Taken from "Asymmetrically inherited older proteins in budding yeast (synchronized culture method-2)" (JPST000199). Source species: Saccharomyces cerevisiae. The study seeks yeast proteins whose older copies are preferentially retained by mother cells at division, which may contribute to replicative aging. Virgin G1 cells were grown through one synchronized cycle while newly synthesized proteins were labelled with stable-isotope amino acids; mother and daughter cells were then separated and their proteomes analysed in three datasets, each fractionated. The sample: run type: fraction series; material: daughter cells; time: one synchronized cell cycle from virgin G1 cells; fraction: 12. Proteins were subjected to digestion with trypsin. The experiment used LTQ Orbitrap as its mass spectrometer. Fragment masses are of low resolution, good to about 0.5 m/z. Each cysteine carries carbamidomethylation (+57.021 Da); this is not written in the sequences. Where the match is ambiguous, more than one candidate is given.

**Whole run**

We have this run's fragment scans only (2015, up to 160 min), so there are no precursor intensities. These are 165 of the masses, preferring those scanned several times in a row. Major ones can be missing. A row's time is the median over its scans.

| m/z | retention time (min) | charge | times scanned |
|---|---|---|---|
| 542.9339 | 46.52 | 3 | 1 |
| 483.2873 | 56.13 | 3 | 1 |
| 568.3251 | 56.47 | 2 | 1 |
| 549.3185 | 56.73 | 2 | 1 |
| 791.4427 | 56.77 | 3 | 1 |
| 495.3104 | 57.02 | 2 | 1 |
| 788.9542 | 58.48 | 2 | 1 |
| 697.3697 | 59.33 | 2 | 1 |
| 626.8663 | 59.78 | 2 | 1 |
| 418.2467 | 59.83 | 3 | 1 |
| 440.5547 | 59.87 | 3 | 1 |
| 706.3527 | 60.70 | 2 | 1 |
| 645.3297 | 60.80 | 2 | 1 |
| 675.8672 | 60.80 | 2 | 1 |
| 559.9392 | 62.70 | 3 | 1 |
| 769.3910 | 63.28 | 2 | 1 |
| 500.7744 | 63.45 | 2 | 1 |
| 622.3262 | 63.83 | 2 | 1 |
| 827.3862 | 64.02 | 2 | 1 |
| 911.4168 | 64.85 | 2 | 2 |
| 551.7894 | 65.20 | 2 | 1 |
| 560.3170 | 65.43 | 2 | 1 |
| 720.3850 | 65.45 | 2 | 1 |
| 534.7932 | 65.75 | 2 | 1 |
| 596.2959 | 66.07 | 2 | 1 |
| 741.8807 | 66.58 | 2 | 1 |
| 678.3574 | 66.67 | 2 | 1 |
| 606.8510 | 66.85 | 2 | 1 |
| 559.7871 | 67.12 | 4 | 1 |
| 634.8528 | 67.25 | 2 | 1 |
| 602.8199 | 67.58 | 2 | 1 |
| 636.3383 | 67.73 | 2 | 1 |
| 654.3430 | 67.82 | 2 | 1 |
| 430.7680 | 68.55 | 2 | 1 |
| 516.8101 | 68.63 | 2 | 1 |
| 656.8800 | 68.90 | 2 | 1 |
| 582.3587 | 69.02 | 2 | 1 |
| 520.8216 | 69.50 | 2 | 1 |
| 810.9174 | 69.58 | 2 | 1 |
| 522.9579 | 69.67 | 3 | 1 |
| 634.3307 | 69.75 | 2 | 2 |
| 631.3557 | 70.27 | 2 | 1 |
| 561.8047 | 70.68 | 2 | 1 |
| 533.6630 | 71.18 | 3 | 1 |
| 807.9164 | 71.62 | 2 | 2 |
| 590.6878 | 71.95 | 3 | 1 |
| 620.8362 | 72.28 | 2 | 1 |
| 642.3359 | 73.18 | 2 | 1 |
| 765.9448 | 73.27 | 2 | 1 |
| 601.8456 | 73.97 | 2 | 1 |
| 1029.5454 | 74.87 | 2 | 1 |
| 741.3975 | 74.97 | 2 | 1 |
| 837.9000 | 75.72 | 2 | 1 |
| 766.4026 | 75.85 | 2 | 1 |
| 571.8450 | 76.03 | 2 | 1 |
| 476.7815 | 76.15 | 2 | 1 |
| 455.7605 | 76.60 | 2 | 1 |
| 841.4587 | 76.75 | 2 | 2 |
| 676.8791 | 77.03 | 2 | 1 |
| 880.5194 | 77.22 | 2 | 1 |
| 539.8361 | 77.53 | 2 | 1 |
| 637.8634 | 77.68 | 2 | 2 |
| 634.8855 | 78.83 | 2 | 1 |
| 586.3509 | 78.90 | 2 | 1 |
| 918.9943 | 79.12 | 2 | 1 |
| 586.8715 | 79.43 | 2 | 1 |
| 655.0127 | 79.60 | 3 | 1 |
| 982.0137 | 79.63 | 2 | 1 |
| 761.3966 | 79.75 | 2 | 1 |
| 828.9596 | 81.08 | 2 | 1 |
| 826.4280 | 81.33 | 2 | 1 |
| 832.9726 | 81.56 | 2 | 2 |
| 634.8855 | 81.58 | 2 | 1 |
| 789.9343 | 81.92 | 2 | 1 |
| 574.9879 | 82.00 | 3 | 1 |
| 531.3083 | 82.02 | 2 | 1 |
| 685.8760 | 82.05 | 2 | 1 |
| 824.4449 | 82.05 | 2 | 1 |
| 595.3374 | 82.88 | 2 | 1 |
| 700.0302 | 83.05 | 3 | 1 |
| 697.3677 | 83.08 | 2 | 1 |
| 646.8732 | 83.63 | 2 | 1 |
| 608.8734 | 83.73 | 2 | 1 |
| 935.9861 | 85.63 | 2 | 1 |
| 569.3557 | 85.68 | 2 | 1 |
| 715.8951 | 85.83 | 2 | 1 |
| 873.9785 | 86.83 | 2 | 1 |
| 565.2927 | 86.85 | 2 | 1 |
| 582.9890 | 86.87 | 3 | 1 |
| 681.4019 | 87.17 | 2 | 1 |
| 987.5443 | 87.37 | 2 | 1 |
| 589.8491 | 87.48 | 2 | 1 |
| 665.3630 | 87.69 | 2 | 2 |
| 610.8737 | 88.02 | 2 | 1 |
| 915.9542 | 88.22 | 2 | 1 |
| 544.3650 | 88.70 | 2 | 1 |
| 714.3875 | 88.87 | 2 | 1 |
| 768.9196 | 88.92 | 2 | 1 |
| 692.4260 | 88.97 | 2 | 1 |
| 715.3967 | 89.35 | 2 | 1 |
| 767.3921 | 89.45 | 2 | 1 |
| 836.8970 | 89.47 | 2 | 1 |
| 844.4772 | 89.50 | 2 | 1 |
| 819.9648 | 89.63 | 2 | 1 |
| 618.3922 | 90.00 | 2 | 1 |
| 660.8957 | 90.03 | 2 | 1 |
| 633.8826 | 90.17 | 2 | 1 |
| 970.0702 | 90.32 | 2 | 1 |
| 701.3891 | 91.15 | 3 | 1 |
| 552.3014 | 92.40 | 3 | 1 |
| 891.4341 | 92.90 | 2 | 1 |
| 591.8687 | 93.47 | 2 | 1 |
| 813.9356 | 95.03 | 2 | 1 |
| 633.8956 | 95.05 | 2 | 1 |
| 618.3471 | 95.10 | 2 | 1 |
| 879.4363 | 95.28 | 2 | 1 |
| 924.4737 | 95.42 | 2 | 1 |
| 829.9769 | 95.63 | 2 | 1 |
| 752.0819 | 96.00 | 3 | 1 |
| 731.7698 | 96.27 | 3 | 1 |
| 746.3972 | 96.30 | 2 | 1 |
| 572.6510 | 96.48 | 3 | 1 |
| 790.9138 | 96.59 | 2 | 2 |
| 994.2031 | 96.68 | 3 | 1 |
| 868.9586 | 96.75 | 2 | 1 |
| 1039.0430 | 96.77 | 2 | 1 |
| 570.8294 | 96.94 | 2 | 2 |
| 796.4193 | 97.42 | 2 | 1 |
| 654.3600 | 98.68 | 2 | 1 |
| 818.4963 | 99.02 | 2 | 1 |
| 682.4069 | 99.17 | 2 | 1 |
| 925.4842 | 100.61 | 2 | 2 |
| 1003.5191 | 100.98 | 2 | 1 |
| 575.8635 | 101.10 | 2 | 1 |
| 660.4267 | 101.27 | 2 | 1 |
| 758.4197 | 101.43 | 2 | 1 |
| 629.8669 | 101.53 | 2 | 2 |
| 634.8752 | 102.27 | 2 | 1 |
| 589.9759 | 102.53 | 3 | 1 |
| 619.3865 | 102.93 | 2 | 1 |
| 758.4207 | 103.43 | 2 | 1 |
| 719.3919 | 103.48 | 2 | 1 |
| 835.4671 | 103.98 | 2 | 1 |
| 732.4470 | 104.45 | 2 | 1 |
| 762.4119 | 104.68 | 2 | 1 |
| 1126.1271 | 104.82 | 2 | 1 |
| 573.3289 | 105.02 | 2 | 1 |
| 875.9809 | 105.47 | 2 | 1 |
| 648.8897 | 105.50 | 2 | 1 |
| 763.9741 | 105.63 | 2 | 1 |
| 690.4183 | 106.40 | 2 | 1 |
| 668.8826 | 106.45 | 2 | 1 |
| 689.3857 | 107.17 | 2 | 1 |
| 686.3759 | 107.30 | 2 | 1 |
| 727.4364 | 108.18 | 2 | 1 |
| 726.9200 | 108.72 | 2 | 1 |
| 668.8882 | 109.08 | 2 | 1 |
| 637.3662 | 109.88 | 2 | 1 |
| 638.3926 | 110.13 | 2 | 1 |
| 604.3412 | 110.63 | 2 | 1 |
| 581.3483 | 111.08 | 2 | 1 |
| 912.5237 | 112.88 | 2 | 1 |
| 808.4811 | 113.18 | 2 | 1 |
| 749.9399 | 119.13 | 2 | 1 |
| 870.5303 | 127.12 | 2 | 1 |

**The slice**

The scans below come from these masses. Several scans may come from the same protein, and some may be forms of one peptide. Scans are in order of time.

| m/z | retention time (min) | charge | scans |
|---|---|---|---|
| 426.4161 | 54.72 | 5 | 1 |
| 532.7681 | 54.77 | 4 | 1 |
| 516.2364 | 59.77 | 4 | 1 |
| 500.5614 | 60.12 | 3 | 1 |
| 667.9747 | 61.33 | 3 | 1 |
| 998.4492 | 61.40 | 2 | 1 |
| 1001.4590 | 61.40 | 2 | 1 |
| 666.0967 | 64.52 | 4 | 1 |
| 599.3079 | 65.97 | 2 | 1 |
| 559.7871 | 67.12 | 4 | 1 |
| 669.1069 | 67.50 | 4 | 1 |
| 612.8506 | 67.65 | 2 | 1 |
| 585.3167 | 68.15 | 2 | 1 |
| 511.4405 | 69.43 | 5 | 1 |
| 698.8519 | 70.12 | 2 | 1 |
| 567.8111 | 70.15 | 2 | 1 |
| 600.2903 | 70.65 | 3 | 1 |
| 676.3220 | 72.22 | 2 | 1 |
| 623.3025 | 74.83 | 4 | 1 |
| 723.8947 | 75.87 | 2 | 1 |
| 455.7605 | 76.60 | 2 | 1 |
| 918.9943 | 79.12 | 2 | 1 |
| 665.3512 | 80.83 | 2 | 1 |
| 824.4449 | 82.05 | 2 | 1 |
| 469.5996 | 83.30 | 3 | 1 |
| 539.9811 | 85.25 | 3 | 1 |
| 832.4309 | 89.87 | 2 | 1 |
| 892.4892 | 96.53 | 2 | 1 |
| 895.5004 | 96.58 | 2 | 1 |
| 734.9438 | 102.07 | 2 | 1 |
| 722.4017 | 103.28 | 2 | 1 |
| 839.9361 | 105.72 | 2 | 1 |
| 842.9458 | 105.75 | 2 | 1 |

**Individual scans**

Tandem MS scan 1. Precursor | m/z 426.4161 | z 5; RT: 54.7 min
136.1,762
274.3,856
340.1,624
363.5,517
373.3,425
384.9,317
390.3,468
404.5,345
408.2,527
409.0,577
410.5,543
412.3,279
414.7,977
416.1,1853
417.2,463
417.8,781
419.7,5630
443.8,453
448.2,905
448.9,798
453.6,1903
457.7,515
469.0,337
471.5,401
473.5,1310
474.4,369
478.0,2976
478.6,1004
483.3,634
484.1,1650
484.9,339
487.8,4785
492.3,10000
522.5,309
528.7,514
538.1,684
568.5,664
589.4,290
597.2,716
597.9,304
Proposed sequence: TETKEQNEPKPVTGGEEVR (0.90)
From: Uncharacterized protein YIL161W (YIL161W, P40449)
Ions assigned: 274.3 = y_2, 416.1 = b_7^2

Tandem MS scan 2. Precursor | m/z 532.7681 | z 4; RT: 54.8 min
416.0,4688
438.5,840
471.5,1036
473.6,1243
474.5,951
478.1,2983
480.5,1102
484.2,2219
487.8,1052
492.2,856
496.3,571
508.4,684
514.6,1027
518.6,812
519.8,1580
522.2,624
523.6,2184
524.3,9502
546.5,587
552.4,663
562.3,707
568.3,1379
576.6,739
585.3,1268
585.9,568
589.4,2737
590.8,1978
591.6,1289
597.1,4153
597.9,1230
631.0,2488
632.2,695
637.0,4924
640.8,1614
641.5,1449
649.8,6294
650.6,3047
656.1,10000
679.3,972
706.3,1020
Proposed sequence: TETKEQNEPKPVTGGEEVR (0.85)
From: Uncharacterized protein YIL161W (YIL161W, P40449)
Ions assigned: 589.4 = y_5 or b_5, 706.3 = y_13^2

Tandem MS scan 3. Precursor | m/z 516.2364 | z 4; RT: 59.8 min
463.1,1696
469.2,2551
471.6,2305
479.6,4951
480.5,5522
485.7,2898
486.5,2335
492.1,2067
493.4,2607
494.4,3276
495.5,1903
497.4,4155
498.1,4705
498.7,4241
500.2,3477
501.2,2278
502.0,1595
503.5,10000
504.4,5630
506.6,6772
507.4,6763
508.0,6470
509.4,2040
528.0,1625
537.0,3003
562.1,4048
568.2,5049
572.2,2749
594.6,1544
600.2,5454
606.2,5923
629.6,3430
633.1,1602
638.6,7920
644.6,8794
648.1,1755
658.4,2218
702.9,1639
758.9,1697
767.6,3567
Proposed sequence: MDNPAEFNAIEHSAHNHK (0.99)
From: CRE-binding bZIP protein SKO1 (SKO1, Q02100)
Ions assigned: 537.0 = y_9^2, 572.2 = y_10^2, 606.2 = y_5, 629.6 = y_11^2, 658.4 = b_6, 702.9 = y_12^2, 767.6 = y_13^2

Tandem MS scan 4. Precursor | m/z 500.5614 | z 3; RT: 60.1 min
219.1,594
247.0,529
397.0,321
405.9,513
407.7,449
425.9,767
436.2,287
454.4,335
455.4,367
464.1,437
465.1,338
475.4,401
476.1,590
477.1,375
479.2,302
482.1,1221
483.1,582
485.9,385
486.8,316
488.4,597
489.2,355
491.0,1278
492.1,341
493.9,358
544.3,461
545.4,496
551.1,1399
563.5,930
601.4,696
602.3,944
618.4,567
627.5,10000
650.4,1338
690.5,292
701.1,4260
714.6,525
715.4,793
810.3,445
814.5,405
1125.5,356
Proposed sequence: VFKPSMCVDCEK (0.99)
From: Uncharacterized protein YDL144C (YDL144C, Q07589)
Ions assigned: 219.1 = a_2, 247.0 = b_2, 405.9 = y_6^2, 425.9 = b_7^2, 436.2 = y_3, 475.4 = b_8^2, 551.1 = y_4, 563.5 = y_9^2, 627.5 = y_10^2, 650.4 = y_5, 701.1 = y_11^2, 810.3 = y_6, 1125.5 = y_9

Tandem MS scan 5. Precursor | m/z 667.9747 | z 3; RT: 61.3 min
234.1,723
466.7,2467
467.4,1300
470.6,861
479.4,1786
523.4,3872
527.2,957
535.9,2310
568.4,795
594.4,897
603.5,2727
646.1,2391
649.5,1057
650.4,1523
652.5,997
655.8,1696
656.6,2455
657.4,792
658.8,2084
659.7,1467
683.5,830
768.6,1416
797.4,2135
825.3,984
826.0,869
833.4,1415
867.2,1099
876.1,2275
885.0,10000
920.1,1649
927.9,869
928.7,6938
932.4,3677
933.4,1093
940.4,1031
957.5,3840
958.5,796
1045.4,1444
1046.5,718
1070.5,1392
Proposed sequence: HCPSSTYVICNDTNLSK[+6.0201] (0.99)
From: Pentafunctional AROM polypeptide (ARO1, P08566)
Ions assigned: 234.1 = y_4^2, 466.7 = b_8^2, 467.4 = y_4, 479.4 = y_8^2, 523.4 = b_9^2, 535.9 = y_9^2, 568.4 = y_5, 594.4 = b_10-H2O^2, 603.5 = b_10^2, 683.5 = y_6, 768.6 = b_13^2, 797.4 = y_7, 825.3 = b_14^2, 833.4 = b_7, 932.4 = b_8, 933.4 = b_8 13C, 957.5 = y_8, 958.5 = y_8 13C, 1045.4 = b_9, 1046.5 = b_9 13C, 1070.5 = y_9

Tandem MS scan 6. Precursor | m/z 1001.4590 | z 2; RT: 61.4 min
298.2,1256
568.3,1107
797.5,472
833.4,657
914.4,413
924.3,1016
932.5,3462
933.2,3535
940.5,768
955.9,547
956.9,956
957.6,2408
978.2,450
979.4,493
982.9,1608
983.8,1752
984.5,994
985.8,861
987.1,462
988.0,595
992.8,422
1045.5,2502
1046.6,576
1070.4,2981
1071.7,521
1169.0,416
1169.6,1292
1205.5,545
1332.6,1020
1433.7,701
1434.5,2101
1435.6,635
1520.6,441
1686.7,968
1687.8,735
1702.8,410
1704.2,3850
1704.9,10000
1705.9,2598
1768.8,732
Same neutral mass as scan 5, at another charge and at about the same time. Shared peaks include scan 5's b_7, b_8, b_9, y_5, y_7, y_8 and y_9.
Proposed sequence: HCPSSTYVICNDTNLSK[+6.0201] (0.99)
From: Pentafunctional AROM polypeptide (ARO1, P08566)
Ions assigned: 298.2 = b_2, 568.3 = y_5, 797.5 = y_7, 833.4 = b_7, 914.4 = b_8-H2O, 932.5 = b_8, 933.2 = y_16^2, 940.5 = y_8-NH3, 957.6 = y_8, 1045.5 = b_9, 1046.6 = b_9 13C, 1070.4 = y_9, 1169.6 = y_10, 1205.5 = b_10, 1332.6 = y_11, 1433.7 = y_12, 1434.5 = b_12, 1435.6 = b_12 13C, 1520.6 = y_13, 1704.9 = y_15, 1705.9 = y_15 13C

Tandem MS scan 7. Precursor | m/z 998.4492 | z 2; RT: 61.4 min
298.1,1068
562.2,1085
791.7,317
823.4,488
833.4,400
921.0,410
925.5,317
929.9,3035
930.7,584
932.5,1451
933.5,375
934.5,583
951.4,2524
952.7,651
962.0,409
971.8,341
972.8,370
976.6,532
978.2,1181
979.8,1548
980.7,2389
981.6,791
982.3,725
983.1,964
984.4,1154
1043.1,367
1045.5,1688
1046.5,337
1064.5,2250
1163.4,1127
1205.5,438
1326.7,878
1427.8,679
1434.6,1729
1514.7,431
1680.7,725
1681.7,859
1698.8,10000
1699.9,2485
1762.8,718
Relative to scan 5, this peptide measures about 6.02 Da lighter. The peaks in common include scan 5's b_7, b_8 and b_9. Moved by the same mass: that scan's y_5 to 562.2, y_8 to 951.4, y_9 to 1064.5.
Proposed sequence: HCPSSTYVICNDTNLSK (0.99)
From: Pentafunctional AROM polypeptide (ARO1, P08566)
Ions assigned: 298.1 = b_2, 562.2 = y_5, 833.4 = b_7, 921.0 = y_16-H2O^2, 925.5 = b_16^2, 929.9 = y_16^2, 932.5 = b_8, 934.5 = y_8-NH3, 951.4 = y_8, 1045.5 = b_9, 1064.5 = y_9, 1163.4 = y_10, 1205.5 = b_10, 1326.7 = y_11, 1427.8 = y_12, 1434.6 = b_12, 1514.7 = y_13, 1680.7 = y_15-H2O, 1681.7 = y_15-NH3, 1698.8 = y_15, 1699.9 = y_15 13C, 1762.8 = b_15

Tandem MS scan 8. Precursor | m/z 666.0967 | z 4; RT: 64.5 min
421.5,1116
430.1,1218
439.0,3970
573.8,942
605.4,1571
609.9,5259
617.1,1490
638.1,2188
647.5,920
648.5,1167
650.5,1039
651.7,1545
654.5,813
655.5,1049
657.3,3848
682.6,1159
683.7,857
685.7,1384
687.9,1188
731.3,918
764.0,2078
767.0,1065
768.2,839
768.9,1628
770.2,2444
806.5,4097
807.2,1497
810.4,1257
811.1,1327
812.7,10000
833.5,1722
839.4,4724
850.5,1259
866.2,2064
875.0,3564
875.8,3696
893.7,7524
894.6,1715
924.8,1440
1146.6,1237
Proposed sequence: ILKDDQTVESYHIQDGHSVHLVK (0.99)
From: Ubiquitin domain-containing protein DSK2 (DSK2, P48510)
Ions assigned: 439.0 = y_8^2, 617.1 = y_11^2, 650.5 = y_17^3, 682.6 = y_6, 685.7 = y_12^2, 767.0 = y_13^2, 806.5 = b_21^3 or y_21-H2O^3, 810.4 = y_14^2, 812.7 = y_21^3, 839.4 = b_22^3, 850.5 = y_22^3, 875.0 = y_15^2, 893.7 = b_15^2, 924.8 = y_16^2

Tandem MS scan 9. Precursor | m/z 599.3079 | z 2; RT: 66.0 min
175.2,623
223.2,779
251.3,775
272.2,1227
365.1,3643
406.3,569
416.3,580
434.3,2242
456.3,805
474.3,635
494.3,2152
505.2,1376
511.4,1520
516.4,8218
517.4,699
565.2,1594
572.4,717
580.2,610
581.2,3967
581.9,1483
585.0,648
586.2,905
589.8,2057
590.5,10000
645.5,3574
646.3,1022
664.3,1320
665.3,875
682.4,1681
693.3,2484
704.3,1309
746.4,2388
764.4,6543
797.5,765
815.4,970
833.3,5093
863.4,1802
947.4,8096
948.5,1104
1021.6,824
Proposed sequence: unknown

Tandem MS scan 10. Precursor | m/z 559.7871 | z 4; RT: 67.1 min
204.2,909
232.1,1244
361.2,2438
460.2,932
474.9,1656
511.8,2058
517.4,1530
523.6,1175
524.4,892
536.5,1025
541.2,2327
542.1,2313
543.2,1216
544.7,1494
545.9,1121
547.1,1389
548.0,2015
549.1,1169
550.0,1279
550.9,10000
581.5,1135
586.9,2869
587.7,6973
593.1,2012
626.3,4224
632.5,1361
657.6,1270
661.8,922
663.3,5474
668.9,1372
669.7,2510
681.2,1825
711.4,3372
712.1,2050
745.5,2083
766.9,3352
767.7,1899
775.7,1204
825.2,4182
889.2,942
Proposed sequence: CAEVQVQGPHGQSIIDHLNK[+6.0201] (0.99)
From: Translation machinery-associated protein 64 (TMA64, Q04600)
Ions assigned: 204.2 = a_2, 232.1 = b_2, 361.2 = b_3, 460.2 = b_4, 474.9 = y_13^3, 517.4 = y_4, 626.3 = y_17^3, 632.5 = y_5, 657.6 = b_18^3, 711.4 = y_13^2, 745.5 = y_6, 775.7 = y_14^2, 825.2 = y_15^2, 889.2 = y_16^2

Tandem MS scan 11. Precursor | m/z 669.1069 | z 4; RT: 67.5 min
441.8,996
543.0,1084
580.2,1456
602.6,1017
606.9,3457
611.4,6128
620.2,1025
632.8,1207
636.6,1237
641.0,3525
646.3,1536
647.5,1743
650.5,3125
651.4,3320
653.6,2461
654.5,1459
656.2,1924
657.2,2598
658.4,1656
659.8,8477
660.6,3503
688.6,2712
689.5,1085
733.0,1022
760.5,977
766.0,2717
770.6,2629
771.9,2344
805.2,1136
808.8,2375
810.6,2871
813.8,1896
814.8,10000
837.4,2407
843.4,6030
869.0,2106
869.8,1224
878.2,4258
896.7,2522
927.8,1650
Proposed sequence: ILK[+6.0201]DDQTVESYHIQDGHSVHLVK[+6.0201] (0.60)
From: Ubiquitin domain-containing protein DSK2 (DSK2, P48510), if the peptide is right
Ions assigned: 441.8 = y_8^2, 620.2 = y_11^2, 641.0 = b_11-H2O^2, 688.6 = y_6 or y_12^2, 813.8 = y_14^2, 878.2 = y_15^2, 896.7 = b_15^2, 927.8 = y_16^2

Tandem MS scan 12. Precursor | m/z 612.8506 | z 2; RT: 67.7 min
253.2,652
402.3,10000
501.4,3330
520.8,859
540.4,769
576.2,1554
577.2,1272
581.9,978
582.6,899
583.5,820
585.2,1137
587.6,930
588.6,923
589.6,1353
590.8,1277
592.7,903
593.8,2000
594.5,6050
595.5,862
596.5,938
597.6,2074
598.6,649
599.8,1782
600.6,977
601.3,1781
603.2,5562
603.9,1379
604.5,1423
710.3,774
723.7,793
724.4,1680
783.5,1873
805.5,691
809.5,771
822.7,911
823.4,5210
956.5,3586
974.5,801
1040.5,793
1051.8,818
Proposed sequence: not identified

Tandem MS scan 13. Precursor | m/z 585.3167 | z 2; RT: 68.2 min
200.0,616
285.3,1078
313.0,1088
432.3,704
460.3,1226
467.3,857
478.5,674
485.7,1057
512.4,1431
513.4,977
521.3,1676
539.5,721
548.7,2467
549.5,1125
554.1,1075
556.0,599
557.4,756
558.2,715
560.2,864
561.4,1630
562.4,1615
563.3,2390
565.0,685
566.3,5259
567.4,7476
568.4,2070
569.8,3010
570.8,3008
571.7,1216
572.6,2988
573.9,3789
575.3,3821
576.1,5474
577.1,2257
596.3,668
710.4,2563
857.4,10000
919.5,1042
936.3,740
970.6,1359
Proposed sequence: GAAIFNENLSK[+6.0201] (0.99)
From: m7GpppN-mRNA hydrolase (DCP2, P53550)
Ions assigned: 200.0 = b_3, 285.3 = a_4, 313.0 = b_4, 432.3 = a_5, 460.3 = b_5, 467.3 = y_4, 485.7 = y_8^2, 512.4 = y_9-H2O^2, 521.3 = y_9^2, 576.1 = precursor-H2O^2, 596.3 = y_5, 710.4 = y_6, 857.4 = y_7, 970.6 = y_8

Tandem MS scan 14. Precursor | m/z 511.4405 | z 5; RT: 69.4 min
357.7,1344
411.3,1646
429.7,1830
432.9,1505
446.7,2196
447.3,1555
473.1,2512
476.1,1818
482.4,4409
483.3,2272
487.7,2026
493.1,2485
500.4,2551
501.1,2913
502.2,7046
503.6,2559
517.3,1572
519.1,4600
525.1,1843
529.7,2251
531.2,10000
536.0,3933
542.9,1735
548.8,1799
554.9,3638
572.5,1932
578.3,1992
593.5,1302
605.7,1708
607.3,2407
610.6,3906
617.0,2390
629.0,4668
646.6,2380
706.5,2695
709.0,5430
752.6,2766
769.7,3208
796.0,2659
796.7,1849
Proposed sequence: VGDHVVVDAASSCADLHCWPHSK[+6.0201] (0.99)
From: (R,R)-butanediol dehydrogenase (BDH1, P39714)
Ions assigned: 446.7 = b_9^2, 482.4 = b_10^2, 502.2 = y_12^3, 531.2 = y_13^3, 536.0 = y_8^2, 554.9 = y_14^3, 593.5 = y_9^2, 607.3 = b_6, 629.0 = y_10^2, 706.5 = b_7, 709.0 = y_11^2, 752.6 = y_12^2, 796.0 = y_13^2

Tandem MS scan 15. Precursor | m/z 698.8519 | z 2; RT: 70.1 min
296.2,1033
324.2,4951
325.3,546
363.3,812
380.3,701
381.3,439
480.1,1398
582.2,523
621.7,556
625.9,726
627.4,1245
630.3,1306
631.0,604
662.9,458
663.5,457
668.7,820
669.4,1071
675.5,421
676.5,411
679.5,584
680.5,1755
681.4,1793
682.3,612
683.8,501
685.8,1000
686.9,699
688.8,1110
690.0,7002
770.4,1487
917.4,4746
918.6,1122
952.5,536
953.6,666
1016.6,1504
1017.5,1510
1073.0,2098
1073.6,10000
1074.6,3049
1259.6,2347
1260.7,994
Proposed sequence: HWGVFTSSDNLK[+6.0201] (0.99)
From: Glucan 1,3-beta-glucosidase (BGL2, P15703)
Ions assigned: 296.2 = a_2, 324.2 = b_2, 363.3 = b_3-H2O or y_3-NH3, 380.3 = y_3, 480.1 = b_4, 582.2 = y_5, 627.4 = b_5, 630.3 = y_11^2, 669.4 = y_6, 690.0 = precursor-H2O^2, 770.4 = y_7, 917.4 = y_8, 1016.6 = y_9, 1017.5 = b_9, 1073.6 = y_10, 1074.6 = y_10 13C, 1259.6 = y_11, 1260.7 = y_11 13C

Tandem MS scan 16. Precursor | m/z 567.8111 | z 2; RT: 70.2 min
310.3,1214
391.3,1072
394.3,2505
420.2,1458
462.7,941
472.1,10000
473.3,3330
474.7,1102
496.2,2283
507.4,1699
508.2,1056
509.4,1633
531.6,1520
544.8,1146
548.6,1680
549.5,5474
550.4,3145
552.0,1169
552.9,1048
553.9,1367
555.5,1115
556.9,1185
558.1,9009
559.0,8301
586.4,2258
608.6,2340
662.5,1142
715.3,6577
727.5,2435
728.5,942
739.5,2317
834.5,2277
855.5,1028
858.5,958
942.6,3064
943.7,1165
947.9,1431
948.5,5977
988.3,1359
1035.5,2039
Proposed sequence: VSNLEIYYK[+6.0201] (0.40)
From: Clathrin heavy chain (CHC1, P22137), if the peptide is right
Ions assigned: 474.7 = y_7^2, 834.5 = y_6, 948.5 = y_7, 1035.5 = y_8

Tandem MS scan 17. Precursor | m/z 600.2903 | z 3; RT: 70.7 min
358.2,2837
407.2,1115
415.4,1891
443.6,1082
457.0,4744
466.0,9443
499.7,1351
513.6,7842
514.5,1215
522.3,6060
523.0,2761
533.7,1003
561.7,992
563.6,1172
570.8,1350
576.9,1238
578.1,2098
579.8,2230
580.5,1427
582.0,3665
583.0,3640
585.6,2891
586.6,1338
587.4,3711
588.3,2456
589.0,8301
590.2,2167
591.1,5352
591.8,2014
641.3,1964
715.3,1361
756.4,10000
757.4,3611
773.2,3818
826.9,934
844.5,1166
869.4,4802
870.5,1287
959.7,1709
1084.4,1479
Proposed sequence: VHHNVQNTIDSMFEK (0.99)
From: HMG2-induced ER-remodeling protein 1 (HER1, Q12276)
Ions assigned: 358.2 = b_6^2, 415.4 = b_7^2, 457.0 = b_8-H2O^2, 466.0 = b_8^2, 522.3 = b_9^2, 570.8 = b_10-H2O^2, 579.8 = b_10^2, 587.4 = b_5, 641.3 = y_5, 715.3 = b_6, 756.4 = y_6, 757.4 = y_6 13C, 826.9 = b_14^2, 869.4 = y_7, 870.5 = y_7 13C, 1084.4 = y_9

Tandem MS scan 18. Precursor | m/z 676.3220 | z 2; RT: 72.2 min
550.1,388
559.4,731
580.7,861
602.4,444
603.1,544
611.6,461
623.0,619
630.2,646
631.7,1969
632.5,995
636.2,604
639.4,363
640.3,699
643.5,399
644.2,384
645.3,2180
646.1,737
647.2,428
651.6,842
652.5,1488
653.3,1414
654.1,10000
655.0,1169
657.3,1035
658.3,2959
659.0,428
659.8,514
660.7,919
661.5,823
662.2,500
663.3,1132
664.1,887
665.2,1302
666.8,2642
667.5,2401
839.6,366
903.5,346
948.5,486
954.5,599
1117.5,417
Proposed sequence: AYYDSCANILR[+6.0201] (0.30)
From: Inositol hexakisphosphate and diphosphoinositol-pentakisphosphate kinase (VIP1, Q06685), if the peptide is right
Ions assigned: 559.4 = y_9^2, 667.5 = precursor-H2O^2, 839.6 = y_7, 954.5 = y_8, 1117.5 = y_9

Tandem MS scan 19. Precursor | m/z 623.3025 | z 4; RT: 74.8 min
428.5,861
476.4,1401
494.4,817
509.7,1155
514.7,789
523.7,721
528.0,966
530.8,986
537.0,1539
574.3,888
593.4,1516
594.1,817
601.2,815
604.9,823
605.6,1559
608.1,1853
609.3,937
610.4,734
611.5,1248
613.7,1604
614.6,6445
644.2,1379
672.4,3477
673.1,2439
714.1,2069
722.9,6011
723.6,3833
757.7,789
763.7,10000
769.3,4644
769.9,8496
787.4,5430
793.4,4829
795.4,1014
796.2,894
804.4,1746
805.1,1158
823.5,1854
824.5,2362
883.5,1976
Proposed sequence: IAYKEDYYTGTMIYGPYKGEK (0.99)
From: Leucine--tRNA ligase, cytoplasmic (CDC60, P26637)
Ions assigned: 476.4 = b_4, 523.7 = b_8^2, 528.0 = y_9^2, 574.3 = b_9^2, 593.4 = y_10^2, 644.2 = y_11^2, 672.4 = y_12^2, 722.9 = y_13^2, 793.4 = y_20^3, 804.4 = y_14^2, 883.5 = b_7

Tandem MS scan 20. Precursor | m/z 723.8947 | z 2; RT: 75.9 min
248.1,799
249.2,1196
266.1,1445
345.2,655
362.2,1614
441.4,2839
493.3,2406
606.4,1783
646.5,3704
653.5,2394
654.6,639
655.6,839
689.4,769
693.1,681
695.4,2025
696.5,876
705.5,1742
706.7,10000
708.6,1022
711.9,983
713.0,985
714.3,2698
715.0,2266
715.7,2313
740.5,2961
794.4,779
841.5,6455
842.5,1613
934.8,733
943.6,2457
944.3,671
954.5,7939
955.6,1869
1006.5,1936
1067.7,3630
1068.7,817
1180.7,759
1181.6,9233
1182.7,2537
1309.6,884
Proposed sequence: HQNIITSPDFLR[+6.0201] (0.99)
From: Transcriptional activator/repressor GIS1 (GIS1, Q03833)
Ions assigned: 248.1 = b_2-H2O, 249.2 = b_2-NH3, 266.1 = b_2, 345.2 = b_6-H2O^2, 362.2 = b_3-H2O, 441.4 = y_3, 493.3 = b_4, 606.4 = b_5, 646.5 = y_11-H2O^2, 653.5 = y_5, 654.6 = y_5 13C, 655.6 = y_11^2, 689.4 = b_6-H2O, 715.0 = precursor-H2O^2, 740.5 = y_6, 794.4 = b_7, 841.5 = y_7, 842.5 = y_7 13C, 954.5 = y_8, 955.6 = y_8 13C, 1006.5 = b_9, 1067.7 = y_9, 1068.7 = y_9 13C, 1181.6 = y_10, 1182.7 = y_10 13C

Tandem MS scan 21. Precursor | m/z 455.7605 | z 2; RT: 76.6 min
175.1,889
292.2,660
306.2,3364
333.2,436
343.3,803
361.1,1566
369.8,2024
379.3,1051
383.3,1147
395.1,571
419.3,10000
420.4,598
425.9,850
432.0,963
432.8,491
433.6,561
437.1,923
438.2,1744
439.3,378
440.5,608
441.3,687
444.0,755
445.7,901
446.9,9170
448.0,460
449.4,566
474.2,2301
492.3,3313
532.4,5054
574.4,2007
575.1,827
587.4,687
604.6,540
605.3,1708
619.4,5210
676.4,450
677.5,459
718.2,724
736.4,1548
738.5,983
Proposed sequence: YSKLPFR (0.80)
From: tRNA-dihydrouridine(20a/20b) synthase [NAD(P)+] (DUS4, Q06063), if the peptide is right
Ions assigned: 175.1 = y_1, 361.1 = b_3-H2O, 379.3 = b_3, 419.3 = y_3, 420.4 = y_3 13C, 446.9 = precursor-H2O^2, 474.2 = b_4-H2O, 492.3 = b_4, 532.4 = y_4, 736.4 = b_6

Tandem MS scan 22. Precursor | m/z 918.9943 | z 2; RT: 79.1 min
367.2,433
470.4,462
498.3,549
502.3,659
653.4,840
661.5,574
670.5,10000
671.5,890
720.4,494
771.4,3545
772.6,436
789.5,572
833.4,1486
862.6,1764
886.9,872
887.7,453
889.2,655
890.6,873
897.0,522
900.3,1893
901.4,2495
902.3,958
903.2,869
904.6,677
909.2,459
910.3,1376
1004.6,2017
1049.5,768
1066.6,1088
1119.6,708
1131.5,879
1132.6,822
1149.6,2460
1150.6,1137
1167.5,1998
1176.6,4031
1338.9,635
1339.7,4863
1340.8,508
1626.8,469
Proposed sequence: IPSSIYGDNLTPANQIK[+6.0201] (0.90)
From: Kelch repeat-containing protein 1 (KEL1, P38853)
Ions assigned: 367.2 = b_4-H2O, 470.4 = a_5, 498.3 = b_5, 670.5 = y_12^2, 833.4 = b_8, 862.6 = y_16^2, 890.6 = y_8, 910.3 = precursor-H2O^2, 1004.6 = y_9, 1119.6 = y_10, 1176.6 = y_11, 1339.7 = y_12, 1340.8 = y_12 13C, 1626.8 = y_15

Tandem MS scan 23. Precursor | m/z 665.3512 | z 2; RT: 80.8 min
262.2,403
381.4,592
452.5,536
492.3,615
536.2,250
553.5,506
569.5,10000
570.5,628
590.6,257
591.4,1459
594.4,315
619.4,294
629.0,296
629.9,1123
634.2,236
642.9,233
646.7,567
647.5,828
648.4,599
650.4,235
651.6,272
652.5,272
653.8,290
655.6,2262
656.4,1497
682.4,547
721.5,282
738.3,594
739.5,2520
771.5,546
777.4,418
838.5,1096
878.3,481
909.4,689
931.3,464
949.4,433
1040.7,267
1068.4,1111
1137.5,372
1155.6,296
Proposed sequence: AAFMAVGETALSR[+6.0201] (0.99)
From: Sideroflexin FSF1 (FSF1, Q12029)
Ions assigned: 262.2 = a_3, 381.4 = y_3, 452.5 = y_4, 492.3 = b_5, 553.5 = y_5, 591.4 = b_6, 594.4 = y_11^2, 629.9 = y_12^2, 648.4 = b_7, 656.4 = precursor-H2O^2, 682.4 = y_6, 721.5 = y_7-H2O, 739.5 = y_7, 777.4 = b_8, 838.5 = y_8, 878.3 = b_9, 949.4 = b_10, 1040.7 = y_10

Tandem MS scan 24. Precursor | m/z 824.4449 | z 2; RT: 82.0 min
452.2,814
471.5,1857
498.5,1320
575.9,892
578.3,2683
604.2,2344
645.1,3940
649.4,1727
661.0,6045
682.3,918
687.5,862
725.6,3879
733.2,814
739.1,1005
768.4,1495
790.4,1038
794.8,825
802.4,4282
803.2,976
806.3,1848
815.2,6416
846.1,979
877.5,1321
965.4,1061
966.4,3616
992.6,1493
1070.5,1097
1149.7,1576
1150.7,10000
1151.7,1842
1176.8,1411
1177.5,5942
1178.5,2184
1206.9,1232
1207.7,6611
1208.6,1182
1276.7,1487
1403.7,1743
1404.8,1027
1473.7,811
Proposed sequence: LMLNSENFKVDIPK (0.75)
From: Transcription factor STP1 (STP1, Q00947), if the peptide is right
Ions assigned: 802.4 = b_7, 815.2 = precursor-H2O^2, 1176.8 = y_10 or b_10, 1403.7 = y_12

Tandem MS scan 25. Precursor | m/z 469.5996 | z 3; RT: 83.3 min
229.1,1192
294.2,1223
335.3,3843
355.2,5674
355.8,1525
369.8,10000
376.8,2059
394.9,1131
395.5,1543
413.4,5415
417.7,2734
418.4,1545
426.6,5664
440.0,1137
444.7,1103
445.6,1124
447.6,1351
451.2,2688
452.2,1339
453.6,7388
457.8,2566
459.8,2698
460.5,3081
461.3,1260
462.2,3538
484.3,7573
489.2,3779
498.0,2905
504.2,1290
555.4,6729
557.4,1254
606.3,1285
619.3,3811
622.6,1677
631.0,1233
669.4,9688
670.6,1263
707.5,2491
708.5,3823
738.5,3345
Proposed sequence: unidentified

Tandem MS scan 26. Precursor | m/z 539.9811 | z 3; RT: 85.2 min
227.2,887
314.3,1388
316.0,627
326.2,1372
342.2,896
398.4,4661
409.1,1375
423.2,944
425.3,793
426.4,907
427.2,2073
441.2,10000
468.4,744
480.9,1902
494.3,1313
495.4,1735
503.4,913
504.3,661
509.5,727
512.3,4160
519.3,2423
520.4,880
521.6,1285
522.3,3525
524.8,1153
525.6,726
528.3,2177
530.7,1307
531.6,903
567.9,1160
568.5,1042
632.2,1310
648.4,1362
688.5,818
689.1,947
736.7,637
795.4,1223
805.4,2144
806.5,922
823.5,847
Proposed sequence: ELLKPLEFEFKPK (0.99)
From: Vacuolar ATPase assembly integral membrane protein VPH2 (VPH2, P32341)
Ions assigned: 227.2 = y_2-NH3, 398.4 = y_6^2, 519.3 = y_4 or y_8^2, 567.9 = y_9^2, 632.2 = y_10^2, 648.4 = y_5, 795.4 = y_6, 823.5 = b_7

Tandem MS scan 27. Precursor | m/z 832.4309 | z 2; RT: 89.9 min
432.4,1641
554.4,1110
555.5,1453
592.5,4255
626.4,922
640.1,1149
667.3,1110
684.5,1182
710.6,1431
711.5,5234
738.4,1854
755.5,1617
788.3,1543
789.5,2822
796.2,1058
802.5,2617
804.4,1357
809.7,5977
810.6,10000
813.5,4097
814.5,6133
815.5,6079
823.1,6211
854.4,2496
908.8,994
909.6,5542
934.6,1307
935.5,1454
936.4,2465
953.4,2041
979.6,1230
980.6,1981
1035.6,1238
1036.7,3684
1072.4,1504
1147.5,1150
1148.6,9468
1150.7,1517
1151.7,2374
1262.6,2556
Proposed sequence: GQSENPAAVVLCTVGR[+6.0201] (0.90)
From: Biotin--protein ligase (BPL1, P48445)
Ions assigned: 667.3 = b_7-NH3, 684.5 = b_7, 711.5 = y_6, 738.4 = b_8-NH3, 755.5 = b_8, 810.6 = y_7, 823.1 = precursor-H2O^2, 854.4 = b_9, 909.6 = y_8, 935.5 = b_10-H2O, 936.4 = b_10-NH3, 953.4 = b_10, 980.6 = y_9, 1148.6 = y_11, 1262.6 = y_12

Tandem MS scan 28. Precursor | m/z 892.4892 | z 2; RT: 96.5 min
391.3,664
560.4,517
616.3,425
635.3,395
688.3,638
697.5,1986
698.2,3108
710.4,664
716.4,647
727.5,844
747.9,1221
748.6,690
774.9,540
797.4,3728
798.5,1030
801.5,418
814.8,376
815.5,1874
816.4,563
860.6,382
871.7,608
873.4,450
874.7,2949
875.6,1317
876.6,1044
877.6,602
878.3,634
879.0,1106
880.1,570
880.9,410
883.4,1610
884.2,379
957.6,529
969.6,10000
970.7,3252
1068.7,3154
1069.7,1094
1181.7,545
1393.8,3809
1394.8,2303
Proposed sequence: AFATPDIVPALQSQVAR (0.99)
From: Large ribosomal subunit protein uL1m (MRPL1, Q04599)
Ions assigned: 391.3 = b_4, 560.4 = y_5, 697.5 = y_13^2, 716.4 = b_7, 747.9 = y_14^2, 797.4 = b_8-H2O, 798.5 = b_8-H2O 13C, 801.5 = y_7, 815.5 = b_8, 816.4 = b_8 13C, 883.4 = precursor-H2O^2, 969.6 = y_9, 970.7 = y_9 13C, 1068.7 = y_10, 1069.7 = y_10 13C, 1181.7 = y_11, 1393.8 = y_13, 1394.8 = y_13 13C

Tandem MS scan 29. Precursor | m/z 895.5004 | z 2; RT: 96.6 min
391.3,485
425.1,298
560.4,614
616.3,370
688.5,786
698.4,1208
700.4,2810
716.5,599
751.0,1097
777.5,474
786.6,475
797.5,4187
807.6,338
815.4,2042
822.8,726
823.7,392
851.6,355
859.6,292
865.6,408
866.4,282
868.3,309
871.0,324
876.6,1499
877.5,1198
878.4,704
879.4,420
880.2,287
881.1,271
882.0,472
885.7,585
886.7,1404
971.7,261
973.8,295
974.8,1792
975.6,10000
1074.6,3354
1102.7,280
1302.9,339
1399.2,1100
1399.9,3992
Compared with scan 28, the neutral mass is about 6.02 Da heavier. Recurring here: scan 28's b_4, b_7 and b_8. Moved by the same mass, divided by the ion's charge: that scan's y_7 to 807.6, y_9 to 975.6, y_10 to 1074.6, y_13 to 1399.9, y_13^2 to 700.4.
Proposed sequence: AFATPDIVPALQSQVAR[+6.0201] (0.99)
From: Large ribosomal subunit protein uL1m (MRPL1, Q04599)
Ions assigned: 391.3 = b_4, 688.5 = a_7, 698.4 = b_7-H2O, 700.4 = y_13^2, 716.5 = b_7, 751.0 = y_14^2, 786.6 = y_15^2, 797.5 = b_8-H2O, 807.6 = y_7, 815.4 = b_8, 886.7 = precursor-H2O^2, 975.6 = y_9, 1074.6 = y_10, 1302.9 = y_12, 1399.9 = y_13

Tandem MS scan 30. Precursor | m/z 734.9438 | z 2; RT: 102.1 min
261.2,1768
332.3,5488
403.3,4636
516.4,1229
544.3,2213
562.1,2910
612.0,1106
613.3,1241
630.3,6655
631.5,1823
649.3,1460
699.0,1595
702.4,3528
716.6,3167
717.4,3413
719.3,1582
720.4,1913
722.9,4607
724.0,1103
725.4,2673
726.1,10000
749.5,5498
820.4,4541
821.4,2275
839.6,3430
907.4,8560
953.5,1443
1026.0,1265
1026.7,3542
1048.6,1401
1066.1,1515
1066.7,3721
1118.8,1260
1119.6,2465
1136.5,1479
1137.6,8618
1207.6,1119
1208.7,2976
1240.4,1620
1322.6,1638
Proposed sequence: none found

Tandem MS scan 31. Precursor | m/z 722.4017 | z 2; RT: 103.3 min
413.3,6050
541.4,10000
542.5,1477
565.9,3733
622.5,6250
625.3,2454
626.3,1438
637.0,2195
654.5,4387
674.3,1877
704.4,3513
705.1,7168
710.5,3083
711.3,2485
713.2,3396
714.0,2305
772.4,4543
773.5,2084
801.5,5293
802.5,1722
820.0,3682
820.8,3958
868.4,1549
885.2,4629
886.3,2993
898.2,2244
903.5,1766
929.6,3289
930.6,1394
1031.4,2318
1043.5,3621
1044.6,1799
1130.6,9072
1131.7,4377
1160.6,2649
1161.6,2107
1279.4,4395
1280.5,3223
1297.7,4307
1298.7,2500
Proposed sequence: EAISNQFIQFLK[+6.0201] (0.99)
From: Vacuolar protein sorting-associated protein 1 (VPS1, P21576)
Ions assigned: 413.3 = y_3, 541.4 = y_4, 542.5 = y_4 13C, 565.9 = y_9^2, 622.5 = y_10^2, 625.3 = b_6-H2O, 654.5 = y_5, 713.2 = precursor-H2O^2, 772.4 = b_7-H2O, 773.5 = b_7-H2O 13C, 801.5 = y_6, 802.5 = y_6 13C, 903.5 = b_8, 929.6 = y_7, 930.6 = y_7 13C, 1031.4 = b_9, 1043.5 = y_8, 1044.6 = y_8 13C, 1130.6 = y_9, 1131.7 = y_9 13C, 1160.6 = b_10-H2O

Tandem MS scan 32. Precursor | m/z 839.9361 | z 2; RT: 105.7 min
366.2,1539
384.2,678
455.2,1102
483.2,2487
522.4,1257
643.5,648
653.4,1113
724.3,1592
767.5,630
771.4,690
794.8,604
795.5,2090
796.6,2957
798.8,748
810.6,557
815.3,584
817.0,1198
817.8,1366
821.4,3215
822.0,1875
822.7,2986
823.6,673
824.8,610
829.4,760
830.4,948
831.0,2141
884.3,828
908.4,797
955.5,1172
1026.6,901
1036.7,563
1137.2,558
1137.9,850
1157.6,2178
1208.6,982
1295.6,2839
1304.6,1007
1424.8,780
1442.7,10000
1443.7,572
Proposed sequence: HVFSATQLAAMFIDK (0.99)
From: Heat shock protein homolog SSE1 (SSE1, P32589)
Ions assigned: 366.2 = b_3-H2O, 384.2 = b_3, 455.2 = y_8^2, 522.4 = y_4, 643.5 = b_6, 653.4 = y_5, 724.3 = y_6, 771.4 = b_7, 795.5 = y_7, 831.0 = precursor-H2O^2, 884.3 = b_8, 908.4 = y_8, 955.5 = b_9, 1026.6 = b_10, 1036.7 = y_9, 1137.9 = y_10, 1157.6 = b_11, 1208.6 = y_11, 1295.6 = y_12, 1304.6 = b_12, 1424.8 = y_13-H2O, 1442.7 = y_13, 1443.7 = y_13 13C

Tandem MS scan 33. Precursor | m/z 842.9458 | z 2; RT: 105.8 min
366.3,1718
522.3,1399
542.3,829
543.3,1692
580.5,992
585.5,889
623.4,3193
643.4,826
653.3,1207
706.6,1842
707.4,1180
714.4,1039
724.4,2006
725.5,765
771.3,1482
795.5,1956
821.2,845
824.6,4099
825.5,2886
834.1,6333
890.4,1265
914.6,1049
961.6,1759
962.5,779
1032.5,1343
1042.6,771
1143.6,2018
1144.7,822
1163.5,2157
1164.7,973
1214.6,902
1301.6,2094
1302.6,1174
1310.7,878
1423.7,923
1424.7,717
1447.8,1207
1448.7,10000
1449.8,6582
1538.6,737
Compared with scan 32, the neutral mass is about 6.02 Da heavier. Shared peaks include scan 32's b_6 and b_7. Shifted by that mass: scan 32's y_8 to 914.6, y_9 to 1042.6, y_10 to 1143.6, y_11 to 1214.6, y_12 to 1301.6.
Proposed sequence: HVFSATQLAAMFIDK[+6.0201] (0.99)
From: Heat shock protein homolog SSE1 (SSE1, P32589)
Ions assigned: 542.3 = b_5, 643.4 = b_6, 771.3 = b_7, 834.1 = precursor-H2O^2, 914.6 = y_8, 1042.6 = y_9, 1143.6 = y_10, 1144.7 = y_10 13C, 1214.6 = y_11, 1301.6 = y_12, 1302.6 = y_12 13C, 1448.7 = y_13, 1449.8 = y_13 13C

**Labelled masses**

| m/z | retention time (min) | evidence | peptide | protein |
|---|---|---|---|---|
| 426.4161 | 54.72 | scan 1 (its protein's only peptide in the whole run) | TETKEQNEPKPVTGGEEVR | YIL161W (rests on one peptide) |
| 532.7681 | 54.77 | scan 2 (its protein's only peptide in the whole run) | TETKEQNEPKPVTGGEEVR | YIL161W (rests on one peptide) |
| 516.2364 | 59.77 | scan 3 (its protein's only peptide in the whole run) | MDNPAEFNAIEHSAHNHK | SKO1 (rests on one peptide) |
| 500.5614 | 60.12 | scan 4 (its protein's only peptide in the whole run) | VFKPSMCVDCEK | YDL144C (rests on one peptide) |
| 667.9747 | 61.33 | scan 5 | HCPSSTYVICNDTNLSK[+6.0201] | ARO1 |
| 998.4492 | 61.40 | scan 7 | HCPSSTYVICNDTNLSK | ARO1 |
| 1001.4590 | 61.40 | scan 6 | HCPSSTYVICNDTNLSK[+6.0201] | ARO1 |
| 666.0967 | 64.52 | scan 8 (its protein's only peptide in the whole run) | ILKDDQTVESYHIQDGHSVHLVK | DSK2 (rests on one peptide) |
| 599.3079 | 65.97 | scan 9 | unlabelled | - |
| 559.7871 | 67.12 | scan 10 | CAEVQVQGPHGQSIIDHLNK[+6.0201] | TMA64 |
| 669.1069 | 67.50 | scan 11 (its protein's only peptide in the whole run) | ILK[+6.0201]DDQTVESYHIQDGHSVHLVK[+6.0201] (uncertain) | DSK2, if the peptide is right (rests on one peptide) |
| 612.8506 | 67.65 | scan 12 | unlabelled | - |
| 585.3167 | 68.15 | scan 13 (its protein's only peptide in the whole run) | GAAIFNENLSK[+6.0201] | DCP2 (rests on one peptide) |
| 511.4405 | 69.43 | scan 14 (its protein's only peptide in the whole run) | VGDHVVVDAASSCADLHCWPHSK[+6.0201] | BDH1 (rests on one peptide) |
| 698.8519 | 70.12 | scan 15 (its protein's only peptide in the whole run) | HWGVFTSSDNLK[+6.0201] | BGL2 (rests on one peptide) |
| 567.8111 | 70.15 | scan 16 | VSNLEIYYK[+6.0201] (only a guess) | CHC1, if the peptide is right |
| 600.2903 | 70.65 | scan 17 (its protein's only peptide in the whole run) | VHHNVQNTIDSMFEK | HER1 (rests on one peptide) |
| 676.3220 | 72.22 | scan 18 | AYYDSCANILR[+6.0201] (only a guess) | VIP1, if the peptide is right |
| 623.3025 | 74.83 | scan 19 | IAYKEDYYTGTMIYGPYKGEK | CDC60 |
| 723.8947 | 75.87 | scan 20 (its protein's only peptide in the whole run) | HQNIITSPDFLR[+6.0201] | GIS1 (rests on one peptide) |
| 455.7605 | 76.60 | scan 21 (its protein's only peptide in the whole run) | YSKLPFR (uncertain) | DUS4, if the peptide is right (rests on one peptide) |
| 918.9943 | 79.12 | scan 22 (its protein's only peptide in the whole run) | IPSSIYGDNLTPANQIK[+6.0201] | KEL1 (rests on one peptide) |
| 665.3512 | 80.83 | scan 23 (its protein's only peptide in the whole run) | AAFMAVGETALSR[+6.0201] | FSF1 (rests on one peptide) |
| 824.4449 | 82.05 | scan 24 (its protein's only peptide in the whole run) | LMLNSENFKVDIPK (uncertain) | STP1, if the peptide is right (rests on one peptide) |
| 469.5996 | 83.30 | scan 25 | unlabelled | - |
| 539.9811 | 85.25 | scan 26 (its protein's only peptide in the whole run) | ELLKPLEFEFKPK | VPH2 (rests on one peptide) |
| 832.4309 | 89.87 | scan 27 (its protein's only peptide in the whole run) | GQSENPAAVVLCTVGR[+6.0201] | BPL1 (rests on one peptide) |
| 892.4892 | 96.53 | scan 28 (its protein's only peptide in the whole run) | AFATPDIVPALQSQVAR | MRPL1 (rests on one peptide) |
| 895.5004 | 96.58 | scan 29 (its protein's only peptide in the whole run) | AFATPDIVPALQSQVAR[+6.0201] | MRPL1 (rests on one peptide) |
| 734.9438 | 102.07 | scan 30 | unlabelled | - |
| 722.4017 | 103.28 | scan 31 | EAISNQFIQFLK[+6.0201] | VPS1 |
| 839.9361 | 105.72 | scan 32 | HVFSATQLAAMFIDK | SSE1 |
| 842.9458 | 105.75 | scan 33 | HVFSATQLAAMFIDK[+6.0201] | SSE1 |